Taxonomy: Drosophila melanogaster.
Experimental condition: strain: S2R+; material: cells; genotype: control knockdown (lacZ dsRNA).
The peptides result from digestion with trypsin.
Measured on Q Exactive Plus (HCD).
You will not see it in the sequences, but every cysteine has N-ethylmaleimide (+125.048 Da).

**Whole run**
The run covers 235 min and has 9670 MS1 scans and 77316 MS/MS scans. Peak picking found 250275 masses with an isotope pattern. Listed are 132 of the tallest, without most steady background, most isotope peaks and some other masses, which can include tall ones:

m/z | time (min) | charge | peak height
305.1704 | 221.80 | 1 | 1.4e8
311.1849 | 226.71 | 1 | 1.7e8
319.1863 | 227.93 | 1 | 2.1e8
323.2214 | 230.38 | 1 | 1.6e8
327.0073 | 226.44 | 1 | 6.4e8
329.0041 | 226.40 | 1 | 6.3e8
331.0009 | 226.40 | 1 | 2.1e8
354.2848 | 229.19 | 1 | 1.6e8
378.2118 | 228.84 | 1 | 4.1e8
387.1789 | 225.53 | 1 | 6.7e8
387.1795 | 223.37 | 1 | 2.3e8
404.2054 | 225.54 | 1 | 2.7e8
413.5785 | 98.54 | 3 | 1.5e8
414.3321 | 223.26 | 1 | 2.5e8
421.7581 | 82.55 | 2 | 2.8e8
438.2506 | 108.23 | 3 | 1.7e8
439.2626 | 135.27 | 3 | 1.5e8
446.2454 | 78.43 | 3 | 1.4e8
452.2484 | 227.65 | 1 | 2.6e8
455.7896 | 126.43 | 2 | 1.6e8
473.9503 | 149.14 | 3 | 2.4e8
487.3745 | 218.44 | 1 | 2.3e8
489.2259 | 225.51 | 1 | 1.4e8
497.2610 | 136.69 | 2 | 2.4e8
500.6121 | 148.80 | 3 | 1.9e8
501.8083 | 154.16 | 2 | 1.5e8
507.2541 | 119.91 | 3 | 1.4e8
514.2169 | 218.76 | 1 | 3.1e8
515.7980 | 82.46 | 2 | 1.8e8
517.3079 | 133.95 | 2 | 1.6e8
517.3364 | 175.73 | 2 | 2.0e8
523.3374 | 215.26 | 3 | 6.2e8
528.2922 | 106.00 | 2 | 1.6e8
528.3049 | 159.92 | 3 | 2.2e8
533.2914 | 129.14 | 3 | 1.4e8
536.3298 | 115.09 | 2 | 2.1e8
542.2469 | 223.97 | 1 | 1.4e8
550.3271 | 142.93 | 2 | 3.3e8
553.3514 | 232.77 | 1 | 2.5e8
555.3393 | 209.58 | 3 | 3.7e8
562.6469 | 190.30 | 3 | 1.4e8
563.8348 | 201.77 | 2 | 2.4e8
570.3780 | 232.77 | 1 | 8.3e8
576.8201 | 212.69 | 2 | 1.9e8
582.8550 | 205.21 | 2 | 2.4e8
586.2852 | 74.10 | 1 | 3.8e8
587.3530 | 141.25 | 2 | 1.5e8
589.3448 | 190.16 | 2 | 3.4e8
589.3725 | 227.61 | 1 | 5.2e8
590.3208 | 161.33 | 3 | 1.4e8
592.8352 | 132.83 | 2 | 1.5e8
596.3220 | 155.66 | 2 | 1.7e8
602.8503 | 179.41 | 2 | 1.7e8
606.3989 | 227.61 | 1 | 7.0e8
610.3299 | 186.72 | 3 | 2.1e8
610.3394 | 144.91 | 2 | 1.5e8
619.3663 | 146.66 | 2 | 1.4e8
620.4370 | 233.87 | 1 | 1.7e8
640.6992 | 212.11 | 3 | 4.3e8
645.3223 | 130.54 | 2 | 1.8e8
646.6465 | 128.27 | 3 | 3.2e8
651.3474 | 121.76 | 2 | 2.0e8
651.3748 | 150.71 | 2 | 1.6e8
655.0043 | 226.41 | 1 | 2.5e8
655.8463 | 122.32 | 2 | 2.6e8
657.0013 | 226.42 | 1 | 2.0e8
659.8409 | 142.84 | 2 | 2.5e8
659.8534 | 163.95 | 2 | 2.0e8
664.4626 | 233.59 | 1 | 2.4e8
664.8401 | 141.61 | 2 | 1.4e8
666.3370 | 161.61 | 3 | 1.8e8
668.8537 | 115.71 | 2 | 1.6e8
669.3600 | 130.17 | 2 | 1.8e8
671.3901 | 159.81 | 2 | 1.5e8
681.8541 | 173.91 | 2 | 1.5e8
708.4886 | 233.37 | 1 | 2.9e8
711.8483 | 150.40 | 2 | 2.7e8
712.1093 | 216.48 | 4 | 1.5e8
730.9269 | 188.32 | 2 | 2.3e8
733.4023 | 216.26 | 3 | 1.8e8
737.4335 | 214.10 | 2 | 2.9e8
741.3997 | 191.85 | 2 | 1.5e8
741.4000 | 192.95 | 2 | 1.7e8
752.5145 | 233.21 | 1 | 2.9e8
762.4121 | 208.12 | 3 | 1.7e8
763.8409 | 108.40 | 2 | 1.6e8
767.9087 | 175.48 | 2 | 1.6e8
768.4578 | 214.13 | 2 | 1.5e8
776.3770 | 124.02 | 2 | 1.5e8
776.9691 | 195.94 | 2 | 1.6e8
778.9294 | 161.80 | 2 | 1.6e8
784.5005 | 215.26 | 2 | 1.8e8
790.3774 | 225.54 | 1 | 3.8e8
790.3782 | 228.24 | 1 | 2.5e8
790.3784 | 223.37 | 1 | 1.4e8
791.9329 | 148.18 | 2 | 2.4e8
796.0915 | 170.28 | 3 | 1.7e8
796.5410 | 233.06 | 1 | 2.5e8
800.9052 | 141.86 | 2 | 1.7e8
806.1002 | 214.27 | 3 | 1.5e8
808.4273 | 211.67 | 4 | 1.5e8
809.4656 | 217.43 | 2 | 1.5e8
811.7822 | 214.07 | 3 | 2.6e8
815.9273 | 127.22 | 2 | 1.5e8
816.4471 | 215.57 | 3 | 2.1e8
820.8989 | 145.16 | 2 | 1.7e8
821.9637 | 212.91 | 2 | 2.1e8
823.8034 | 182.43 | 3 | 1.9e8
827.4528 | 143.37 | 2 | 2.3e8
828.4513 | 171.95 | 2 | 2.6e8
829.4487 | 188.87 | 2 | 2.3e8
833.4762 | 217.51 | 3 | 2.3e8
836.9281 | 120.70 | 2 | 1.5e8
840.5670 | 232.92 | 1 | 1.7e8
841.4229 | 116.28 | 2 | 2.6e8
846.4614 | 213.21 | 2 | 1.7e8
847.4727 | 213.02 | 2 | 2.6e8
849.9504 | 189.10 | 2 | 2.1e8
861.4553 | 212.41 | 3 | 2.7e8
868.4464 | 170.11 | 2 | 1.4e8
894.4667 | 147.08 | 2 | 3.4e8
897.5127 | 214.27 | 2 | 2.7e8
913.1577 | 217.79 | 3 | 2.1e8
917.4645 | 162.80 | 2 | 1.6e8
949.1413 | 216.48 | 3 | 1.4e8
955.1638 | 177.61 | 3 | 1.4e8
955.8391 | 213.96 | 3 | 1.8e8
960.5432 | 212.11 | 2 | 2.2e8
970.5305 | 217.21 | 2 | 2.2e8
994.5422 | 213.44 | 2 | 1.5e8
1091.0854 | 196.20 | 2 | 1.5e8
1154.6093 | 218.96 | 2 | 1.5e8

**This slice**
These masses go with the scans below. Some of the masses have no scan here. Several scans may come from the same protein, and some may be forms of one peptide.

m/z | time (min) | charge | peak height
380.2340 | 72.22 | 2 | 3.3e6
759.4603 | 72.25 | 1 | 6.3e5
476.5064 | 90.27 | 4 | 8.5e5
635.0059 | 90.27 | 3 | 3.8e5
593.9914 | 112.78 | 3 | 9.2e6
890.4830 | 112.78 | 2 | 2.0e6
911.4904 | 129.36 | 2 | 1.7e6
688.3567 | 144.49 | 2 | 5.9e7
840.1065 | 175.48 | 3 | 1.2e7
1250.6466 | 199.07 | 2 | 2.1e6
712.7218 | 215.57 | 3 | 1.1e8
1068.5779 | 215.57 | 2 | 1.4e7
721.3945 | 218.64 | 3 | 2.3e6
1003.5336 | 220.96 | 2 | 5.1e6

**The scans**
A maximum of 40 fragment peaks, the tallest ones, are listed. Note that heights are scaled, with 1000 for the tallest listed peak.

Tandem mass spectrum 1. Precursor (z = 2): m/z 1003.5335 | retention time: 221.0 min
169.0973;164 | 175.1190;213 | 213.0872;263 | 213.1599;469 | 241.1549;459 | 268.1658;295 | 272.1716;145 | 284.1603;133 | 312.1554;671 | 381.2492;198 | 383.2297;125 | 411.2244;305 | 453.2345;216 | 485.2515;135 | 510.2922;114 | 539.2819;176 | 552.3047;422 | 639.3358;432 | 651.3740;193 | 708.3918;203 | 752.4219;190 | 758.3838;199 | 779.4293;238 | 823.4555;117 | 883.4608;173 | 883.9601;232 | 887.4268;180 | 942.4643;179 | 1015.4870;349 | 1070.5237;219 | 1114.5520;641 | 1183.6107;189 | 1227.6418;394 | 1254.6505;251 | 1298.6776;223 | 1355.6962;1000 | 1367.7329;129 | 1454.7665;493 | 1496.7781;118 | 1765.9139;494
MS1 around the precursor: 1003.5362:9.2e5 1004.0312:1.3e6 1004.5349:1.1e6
Annotated peaks: {"y1": 175.1190, "y3": 485.2515, "y6": 758.3838, "y7": 887.4268, "y8": 1015.4870, "y9": 1114.5520, "y10": 1227.6418, "y11": 1298.6776, "y12": 1355.6962, "y13": 1454.7665, "y16": 1765.9139, "y16²⁺": 883.4608, "b2": 241.1549, "b4": 453.2345, "b5": 552.3047, "b6": 651.3740, "b7": 708.3918, "b8": 779.4293, "a2": 213.1599, "int PD": 213.0872, "int PDV": 312.1554, "int PDVV": 411.2244, "int PDVVGA": 539.2819, "y16²⁺ M+1": 883.9601}
Rank 1: [+26.0157]-ITPDVVGAIVQEATTYFR
Chance of being right: 0.85
Competing matches: n/a
From: Leucine-rich PPR motif-containing protein, mitochondrial (bsf, Q9VJ86)

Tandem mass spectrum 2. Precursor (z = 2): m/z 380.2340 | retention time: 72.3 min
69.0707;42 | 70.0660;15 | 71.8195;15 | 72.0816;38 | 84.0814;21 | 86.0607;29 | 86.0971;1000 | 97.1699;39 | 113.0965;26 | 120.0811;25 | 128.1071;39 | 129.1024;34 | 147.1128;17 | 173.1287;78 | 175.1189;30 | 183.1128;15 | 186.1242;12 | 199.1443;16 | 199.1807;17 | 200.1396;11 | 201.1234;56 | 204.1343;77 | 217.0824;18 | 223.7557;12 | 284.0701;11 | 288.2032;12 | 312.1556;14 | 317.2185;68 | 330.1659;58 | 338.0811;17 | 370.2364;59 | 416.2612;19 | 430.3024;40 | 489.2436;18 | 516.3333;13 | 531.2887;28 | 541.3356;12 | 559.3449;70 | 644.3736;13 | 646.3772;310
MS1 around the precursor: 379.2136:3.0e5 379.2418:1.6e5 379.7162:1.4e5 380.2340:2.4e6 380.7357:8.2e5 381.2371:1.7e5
Annotated peaks: {"y1": 147.1128, "y2": 204.1343, "y3": 317.2185, "y4": 430.3024, "y5": 559.3449, "y6": 646.3772, "b2": 201.1234, "b3": 330.1659, "y1-H2O": 129.1024, "y2-H2O": 186.1242, "y5-H2O": 541.3356, "b2-H2O": 183.1128, "b3-H2O": 312.1556, "a2": 173.1287, "int SE": 217.0824, "imm(K-NH3)": 84.0814, "imm(L/I)": 86.0971}
Rank 1: ISELLGK
Chance of being right: 0.99
Competing matches: n/a
From: Leucine-rich PPR motif-containing protein, mitochondrial (bsf, Q9VJ86)

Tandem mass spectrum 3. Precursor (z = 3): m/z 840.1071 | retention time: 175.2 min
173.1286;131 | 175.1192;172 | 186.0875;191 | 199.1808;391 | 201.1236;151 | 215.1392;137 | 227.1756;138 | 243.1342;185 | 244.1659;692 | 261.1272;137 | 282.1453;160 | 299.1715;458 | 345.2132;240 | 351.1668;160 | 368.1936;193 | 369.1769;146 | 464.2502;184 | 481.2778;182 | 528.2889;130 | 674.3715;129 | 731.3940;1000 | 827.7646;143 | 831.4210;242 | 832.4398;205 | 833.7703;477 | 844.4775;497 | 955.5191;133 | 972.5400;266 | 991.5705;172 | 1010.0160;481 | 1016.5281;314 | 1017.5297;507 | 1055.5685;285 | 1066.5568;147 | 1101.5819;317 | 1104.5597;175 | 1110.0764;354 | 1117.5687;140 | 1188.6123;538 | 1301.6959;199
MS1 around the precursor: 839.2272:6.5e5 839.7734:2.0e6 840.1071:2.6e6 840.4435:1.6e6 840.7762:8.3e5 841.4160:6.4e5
Annotated peaks: {"y2": 244.1659, "y3": 345.2132, "y6": 674.3715, "y7": 731.3940, "y8": 844.4775, "y9": 972.5400, "y10": 1101.5819, "y11": 1188.6123, "y12": 1301.6959, "y19²⁺": 1010.0160, "y20²⁺": 1066.5568, "y21²⁺": 1110.0764, "b2": 186.0875, "b3": 299.1715, "y9-NH3": 955.5191, "b3-NH3": 282.1453, "b4-H2O": 368.1936, "b4-NH3": 369.1769, "b5-H2O": 481.2778, "precursor-H2O³⁺": 833.7703, "int LS-CO": 173.1286, "int LS": 201.1236, "int LT": 215.1392, "int EL": 243.1342}
Rank 1: QGLSISSDKATQLSEQLGSELTPK with an M+1 precursor
Chance of being right: 0.99
Competing matches: n/a
From: Leucine-rich PPR motif-containing protein, mitochondrial (bsf, Q9VJ86)

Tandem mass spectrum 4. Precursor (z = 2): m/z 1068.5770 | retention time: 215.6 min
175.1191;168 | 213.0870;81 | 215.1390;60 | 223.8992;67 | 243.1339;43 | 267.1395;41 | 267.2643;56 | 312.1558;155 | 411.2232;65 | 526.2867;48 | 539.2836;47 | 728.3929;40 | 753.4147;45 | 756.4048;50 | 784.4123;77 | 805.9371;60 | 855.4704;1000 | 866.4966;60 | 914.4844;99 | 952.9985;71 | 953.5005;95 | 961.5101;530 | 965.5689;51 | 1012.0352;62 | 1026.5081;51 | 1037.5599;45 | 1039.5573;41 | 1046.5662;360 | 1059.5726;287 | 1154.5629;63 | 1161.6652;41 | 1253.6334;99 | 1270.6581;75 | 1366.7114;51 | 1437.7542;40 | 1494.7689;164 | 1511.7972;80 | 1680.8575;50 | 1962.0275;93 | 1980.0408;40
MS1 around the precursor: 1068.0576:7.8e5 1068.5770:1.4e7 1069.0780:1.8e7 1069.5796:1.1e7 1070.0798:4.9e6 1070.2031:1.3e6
Annotated peaks: {"y1": 175.1191, "y7": 914.4844, "y10": 1270.6581, "y13": 1511.7972, "y13²⁺": 756.4048, "y14²⁺": 805.9371, "y15²⁺": 855.4704, "y17²⁺": 961.5101, "y18²⁺": 1012.0352, "b2": 215.1390, "b5": 526.2867, "b8": 753.4147, "b9": 866.4966, "b10": 965.5689, "b18": 1962.0275, "y8-NH3": 1026.5081, "y9-NH3": 1154.5629, "y10-NH3": 1253.6334, "y11-NH3": 1366.7114, "y12-NH3": 1437.7542, "y13-NH3": 1494.7689, "y17-NH3²⁺": 952.9985, "precursor-H2O²⁺": 1059.5726, "int PD": 213.0870, "int PDV": 312.1558, "int PDVV": 411.2232, "int PDVVGA": 539.2836, "y17-NH3²⁺ M+1": 953.5005}
Rank 1: ITPDVVGAIVQEATTYFRR
Chance of being right: 0.99
Competing matches: n/a
From: Leucine-rich PPR motif-containing protein, mitochondrial (bsf, Q9VJ86)

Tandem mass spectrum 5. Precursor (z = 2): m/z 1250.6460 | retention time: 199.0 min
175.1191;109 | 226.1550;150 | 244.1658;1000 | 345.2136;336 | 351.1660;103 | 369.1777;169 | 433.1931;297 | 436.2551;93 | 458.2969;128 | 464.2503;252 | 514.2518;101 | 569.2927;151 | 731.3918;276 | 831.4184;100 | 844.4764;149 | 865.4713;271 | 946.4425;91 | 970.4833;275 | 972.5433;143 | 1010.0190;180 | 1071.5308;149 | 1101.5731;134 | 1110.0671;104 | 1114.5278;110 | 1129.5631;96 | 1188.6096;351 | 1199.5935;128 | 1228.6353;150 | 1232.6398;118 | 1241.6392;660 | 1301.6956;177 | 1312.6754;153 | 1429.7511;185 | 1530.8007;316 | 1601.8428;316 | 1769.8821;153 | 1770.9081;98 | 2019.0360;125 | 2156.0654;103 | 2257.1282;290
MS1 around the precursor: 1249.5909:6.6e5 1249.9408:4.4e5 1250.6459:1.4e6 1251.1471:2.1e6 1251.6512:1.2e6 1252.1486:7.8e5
Annotated peaks: {"y2": 244.1658, "y3": 345.2136, "y4": 458.2969, "y7": 731.3918, "y8": 844.4764, "y9": 972.5433, "y10": 1101.5731, "y11": 1188.6096, "y12": 1301.6956, "y13": 1429.7511, "y14": 1530.8007, "y15": 1601.8428, "y16²⁺": 865.4713, "y19": 2019.0360, "y19²⁺": 1010.0190, "y21²⁺": 1110.0671, "b4": 369.1777, "b6": 569.2927, "b10": 970.4833, "b11": 1071.5308, "b12": 1199.5935, "b13": 1312.6754, "b17": 1769.8821, "b21": 2156.0654, "b22": 2257.1282, "y2-H2O": 226.1550, "b4-H2O": 351.1660, "b5-H2O": 464.2503, "precursor-H2O²⁺": 1241.6392}
Rank 1: [-17.0265]-QGLSISSDKATQLSEQLGSELTPK
Chance of being right: 0.99
Competing matches: n/a
From: Leucine-rich PPR motif-containing protein, mitochondrial (bsf, Q9VJ86)

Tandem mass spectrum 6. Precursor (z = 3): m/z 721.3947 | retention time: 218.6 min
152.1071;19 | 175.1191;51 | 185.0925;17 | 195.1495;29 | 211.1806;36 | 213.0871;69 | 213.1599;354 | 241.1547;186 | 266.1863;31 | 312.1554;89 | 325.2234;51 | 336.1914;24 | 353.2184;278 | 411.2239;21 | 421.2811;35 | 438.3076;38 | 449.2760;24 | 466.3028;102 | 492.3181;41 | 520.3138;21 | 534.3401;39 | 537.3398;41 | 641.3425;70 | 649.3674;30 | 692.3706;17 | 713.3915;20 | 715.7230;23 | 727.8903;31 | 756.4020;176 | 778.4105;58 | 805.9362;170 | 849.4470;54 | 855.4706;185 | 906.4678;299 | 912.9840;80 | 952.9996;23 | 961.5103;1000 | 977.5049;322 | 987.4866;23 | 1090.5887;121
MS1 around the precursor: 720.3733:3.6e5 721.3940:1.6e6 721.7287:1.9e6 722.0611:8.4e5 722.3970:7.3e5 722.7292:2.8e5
Relative to scan 4, this peptide measures about 26.02 Da heavier. Recurring here: that scan's y1, y13²⁺, y14²⁺, y15²⁺ and y17²⁺. Moved by the same mass: that scan's b2 to 241.1547.
Annotated peaks: {"y1": 175.1191, "y11²⁺": 692.3706, "y12²⁺": 727.8903, "y13²⁺": 756.4020, "y14²⁺": 805.9362, "y15²⁺": 855.4706, "y16²⁺": 912.9840, "y17²⁺": 961.5103, "y17³⁺": 641.3425, "b2": 241.1547, "y17-NH3²⁺": 952.9996, "a2": 213.1599, "precursor-NH3³⁺": 715.7230, "int PD-CO": 185.0925, "int PD": 213.0871, "int PDV": 312.1554, "int PDVV": 411.2239}
Rank 1: [+26.0157]-ITPDVVGAIVQEATTYFRR
Chance of being right: 0.80
Competing matches: n/a
From: Leucine-rich PPR motif-containing protein, mitochondrial (bsf, Q9VJ86), if the peptide is right

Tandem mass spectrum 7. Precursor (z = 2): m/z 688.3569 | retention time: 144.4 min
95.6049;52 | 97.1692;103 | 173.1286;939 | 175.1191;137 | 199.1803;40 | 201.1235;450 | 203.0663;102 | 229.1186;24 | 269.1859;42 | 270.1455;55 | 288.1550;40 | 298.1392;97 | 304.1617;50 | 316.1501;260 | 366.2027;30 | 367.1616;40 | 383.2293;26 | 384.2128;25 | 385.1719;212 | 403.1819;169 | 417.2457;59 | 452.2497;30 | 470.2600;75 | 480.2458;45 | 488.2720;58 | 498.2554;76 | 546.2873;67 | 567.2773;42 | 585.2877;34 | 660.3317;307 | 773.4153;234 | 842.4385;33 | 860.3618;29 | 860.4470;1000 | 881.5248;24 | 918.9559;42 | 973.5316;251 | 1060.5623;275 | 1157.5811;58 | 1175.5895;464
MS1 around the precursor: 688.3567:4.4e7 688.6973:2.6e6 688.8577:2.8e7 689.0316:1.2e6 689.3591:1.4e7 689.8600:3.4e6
Annotated peaks: {"y1": 175.1191, "y2": 304.1617, "y3": 417.2457, "y4": 546.2873, "y5": 660.3317, "y6": 773.4153, "y7": 860.4470, "y8": 973.5316, "y9": 1060.5623, "y10": 1175.5895, "b2": 201.1235, "b3": 316.1501, "b4": 403.1819, "y7-H2O": 842.4385, "y10-H2O": 1157.5811, "b3-H2O": 298.1392, "b4-H2O": 385.1719, "b5-H2O": 498.2554, "b6-H2O": 585.2877, "a2": 173.1286, "a3": 288.1550, "int DS": 203.0663, "int LD": 229.1186, "int INEL": 470.2600}
Rank 1: SLDSLSINELER
Chance of being right: 0.99
Competing matches: n/a
From: Leucine-rich PPR motif-containing protein, mitochondrial (bsf, Q9VJ86)

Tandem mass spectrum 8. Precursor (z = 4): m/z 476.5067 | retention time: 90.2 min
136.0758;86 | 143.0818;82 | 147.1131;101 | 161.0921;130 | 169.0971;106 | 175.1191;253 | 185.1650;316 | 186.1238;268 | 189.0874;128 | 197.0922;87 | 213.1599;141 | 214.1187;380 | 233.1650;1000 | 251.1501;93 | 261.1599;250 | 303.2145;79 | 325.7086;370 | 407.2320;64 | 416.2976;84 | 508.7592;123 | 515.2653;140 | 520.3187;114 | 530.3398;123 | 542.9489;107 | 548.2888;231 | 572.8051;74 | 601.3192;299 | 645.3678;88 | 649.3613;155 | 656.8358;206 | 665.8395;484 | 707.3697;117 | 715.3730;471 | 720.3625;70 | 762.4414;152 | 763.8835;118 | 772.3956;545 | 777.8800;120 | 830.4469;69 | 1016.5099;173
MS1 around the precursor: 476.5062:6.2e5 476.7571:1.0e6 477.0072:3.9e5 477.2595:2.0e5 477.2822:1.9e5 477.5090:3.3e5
Annotated peaks: {"y1": 175.1191, "y2": 303.2145, "y3": 416.2976, "y4": 530.3398, "y5": 645.3678, "y7": 830.4469, "y9": 1016.5099, "y9²⁺": 508.7592, "y10²⁺": 572.8051, "y11²⁺": 601.3192, "y12²⁺": 665.8395, "y13²⁺": 715.3730, "y14²⁺": 772.3956, "y14³⁺": 515.2653, "y15³⁺": 548.2888, "b2": 261.1599, "y12-H2O²⁺": 656.8358, "y14-NH3²⁺": 763.8835, "a2": 233.1650, "int IV-CO": 185.1650, "int GK": 186.1238, "int IV": 213.1599, "int VN": 214.1187}
Rank 1: FIVNVEGKGENAN[+0.9840]NIKR
Chance of being right: 0.90
Competing matches: n/a
From: Leucine-rich PPR motif-containing protein, mitochondrial (bsf, Q9VJ86)

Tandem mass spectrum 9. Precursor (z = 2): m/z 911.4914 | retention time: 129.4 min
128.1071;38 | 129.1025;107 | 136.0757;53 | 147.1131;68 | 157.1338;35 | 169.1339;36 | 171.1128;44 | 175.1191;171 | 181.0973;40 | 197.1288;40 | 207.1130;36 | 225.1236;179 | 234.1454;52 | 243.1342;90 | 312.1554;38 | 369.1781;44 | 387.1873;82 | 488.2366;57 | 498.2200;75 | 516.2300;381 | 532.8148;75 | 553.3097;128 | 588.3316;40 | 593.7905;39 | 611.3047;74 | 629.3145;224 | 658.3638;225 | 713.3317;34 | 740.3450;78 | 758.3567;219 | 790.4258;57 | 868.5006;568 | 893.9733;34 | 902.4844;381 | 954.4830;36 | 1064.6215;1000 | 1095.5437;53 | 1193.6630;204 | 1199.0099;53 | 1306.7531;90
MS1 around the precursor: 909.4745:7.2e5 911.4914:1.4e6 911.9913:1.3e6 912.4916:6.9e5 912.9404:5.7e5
Annotated peaks: {"y1": 175.1191, "y6": 658.3638, "y8": 868.5006, "y10": 1064.6215, "y10²⁺": 532.8148, "y11": 1193.6630, "y12": 1306.7531, "y15²⁺": 790.4258, "b2": 243.1342, "b4": 387.1873, "b5": 516.2300, "b6": 629.3145, "b7": 758.3567, "b9": 954.4830, "y11-H2O²⁺": 588.3316, "b2-H2O": 225.1236, "b3-H2O": 312.1554, "b4-H2O": 369.1781, "b5-H2O": 498.2200, "b6-H2O": 611.3047, "b7-H2O": 740.3450, "a1": 128.1071, "a5": 488.2366, "precursor-H2O²⁺": 902.4844, "int PV-CO": 169.1339, "int PV": 197.1288}
Rank 1: [+42.0106]-LSSGELEPVPLPNSGKR
Chance of being right: 0.80
Competing matches: n/a
From: Leucine-rich PPR motif-containing protein, mitochondrial (bsf, Q9VJ86), if the peptide is right

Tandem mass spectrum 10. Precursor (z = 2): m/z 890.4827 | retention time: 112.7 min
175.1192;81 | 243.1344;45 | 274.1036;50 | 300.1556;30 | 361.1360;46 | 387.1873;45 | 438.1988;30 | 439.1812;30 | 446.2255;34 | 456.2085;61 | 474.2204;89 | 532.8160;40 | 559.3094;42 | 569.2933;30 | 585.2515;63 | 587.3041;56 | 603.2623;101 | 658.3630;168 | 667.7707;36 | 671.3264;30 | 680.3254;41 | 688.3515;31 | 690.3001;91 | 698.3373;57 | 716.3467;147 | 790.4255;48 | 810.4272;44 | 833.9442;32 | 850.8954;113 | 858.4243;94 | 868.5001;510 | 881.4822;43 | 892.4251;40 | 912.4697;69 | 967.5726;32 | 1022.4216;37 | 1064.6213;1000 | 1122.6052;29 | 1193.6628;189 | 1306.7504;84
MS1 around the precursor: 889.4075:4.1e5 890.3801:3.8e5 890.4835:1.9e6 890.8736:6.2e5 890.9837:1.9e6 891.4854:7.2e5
Annotated peaks: {"y1": 175.1192, "y6": 658.3630, "y8": 868.5001, "y9": 967.5726, "y10": 1064.6213, "y10²⁺": 532.8160, "y11": 1193.6628, "y12": 1306.7504, "y15²⁺": 790.4255, "y16²⁺": 833.9442, "b5": 474.2204, "b6": 587.3041, "b7": 716.3467, "b9": 912.4697, "b11": 1122.6052, "b5-H2O": 456.2085, "b6-H2O": 569.2933, "b7-H2O": 698.3373, "a5": 446.2255, "a6": 559.3094, "a7": 688.3515, "precursor-H2O²⁺": 881.4822, "int EL": 243.1344, "int SGE": 274.1036, "int GEL": 300.1556, "int SSGE": 361.1360, "int SGEL": 387.1873}
Rank 1: LSSGELEPVPLPNSGKR
Chance of being right: 0.99
Competing matches: n/a
From: Leucine-rich PPR motif-containing protein, mitochondrial (bsf, Q9VJ86)

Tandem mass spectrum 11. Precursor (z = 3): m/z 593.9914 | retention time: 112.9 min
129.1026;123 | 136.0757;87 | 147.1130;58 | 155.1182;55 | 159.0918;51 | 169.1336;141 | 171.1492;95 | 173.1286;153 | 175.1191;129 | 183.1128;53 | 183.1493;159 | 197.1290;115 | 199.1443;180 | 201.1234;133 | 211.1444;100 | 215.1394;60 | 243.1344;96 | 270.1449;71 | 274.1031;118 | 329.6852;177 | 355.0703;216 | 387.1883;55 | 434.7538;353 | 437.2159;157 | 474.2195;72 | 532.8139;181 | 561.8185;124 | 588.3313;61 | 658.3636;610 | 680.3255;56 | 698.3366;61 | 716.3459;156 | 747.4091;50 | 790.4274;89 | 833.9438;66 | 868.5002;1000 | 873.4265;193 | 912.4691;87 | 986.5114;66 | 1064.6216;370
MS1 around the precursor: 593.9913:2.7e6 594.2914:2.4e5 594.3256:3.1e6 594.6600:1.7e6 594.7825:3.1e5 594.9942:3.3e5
The same neutral mass as scan 10, at another charge and at about the same time. Shared peaks include scan 10's b9, y1, y6, y8, y10, y10²⁺, y15²⁺ and y16²⁺.
Annotated peaks: {"y1": 175.1191, "y6": 658.3636, "y6²⁺": 329.6852, "y8": 868.5002, "y8²⁺": 434.7538, "y10": 1064.6216, "y10²⁺": 532.8139, "y15²⁺": 790.4274, "y16²⁺": 833.9438, "b2": 201.1234, "b5": 474.2195, "b7": 716.3459, "b9": 912.4691, "y11-H2O²⁺": 588.3313, "b2-H2O": 183.1128, "b3-H2O": 270.1449, "b7-H2O": 698.3366, "a2": 173.1286, "int PV-CO": 169.1336, "int PL-CO": 183.1493, "int PV": 197.1290, "int PL": 211.1444, "int EL-CO": 215.1394, "int EL": 243.1344, "int SGE": 274.1031, "int SGEL": 387.1883}
Rank 1: LSSGELEPVPLPNSGKR
Chance of being right: 0.90
Competing matches: n/a
From: Leucine-rich PPR motif-containing protein, mitochondrial (bsf, Q9VJ86)

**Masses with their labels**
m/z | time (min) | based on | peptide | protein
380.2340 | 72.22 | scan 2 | ISELLGK | bsf
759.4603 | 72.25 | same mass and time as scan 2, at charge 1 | ISELLGK | bsf
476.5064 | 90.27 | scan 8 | FIVNVEGKGENAN[+0.9840]NIKR | bsf
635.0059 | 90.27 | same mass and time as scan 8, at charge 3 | FIVNVEGKGENAN[+0.9840]NIKR | bsf
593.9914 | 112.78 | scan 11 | LSSGELEPVPLPNSGKR | bsf
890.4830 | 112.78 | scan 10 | LSSGELEPVPLPNSGKR | bsf
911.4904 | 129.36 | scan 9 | [+42.0106]-LSSGELEPVPLPNSGKR (uncertain) | bsf, if the peptide is right
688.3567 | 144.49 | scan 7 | SLDSLSINELER | bsf
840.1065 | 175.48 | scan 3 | QGLSISSDKATQLSEQLGSELTPK with an M+1 precursor | bsf
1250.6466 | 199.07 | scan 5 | [-17.0265]-QGLSISSDKATQLSEQLGSELTPK | bsf
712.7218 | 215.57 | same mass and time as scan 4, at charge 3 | ITPDVVGAIVQEATTYFRR | bsf
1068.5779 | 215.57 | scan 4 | ITPDVVGAIVQEATTYFRR | bsf
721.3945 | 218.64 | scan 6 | [+26.0157]-ITPDVVGAIVQEATTYFRR (uncertain) | bsf, if the peptide is right
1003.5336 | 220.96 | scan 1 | [+26.0157]-ITPDVVGAIVQEATTYFR | bsf

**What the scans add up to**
- Scans 1, 2, 3, 4, 5, 7, 8, 10 and 11: 7 peptides of Leucine-rich PPR motif-containing protein, mitochondrial (bsf, Q9VJ86). These scans cover residues 569-587 and 603-679 of its 1412 residues. Scans 6 and 9 may belong here too.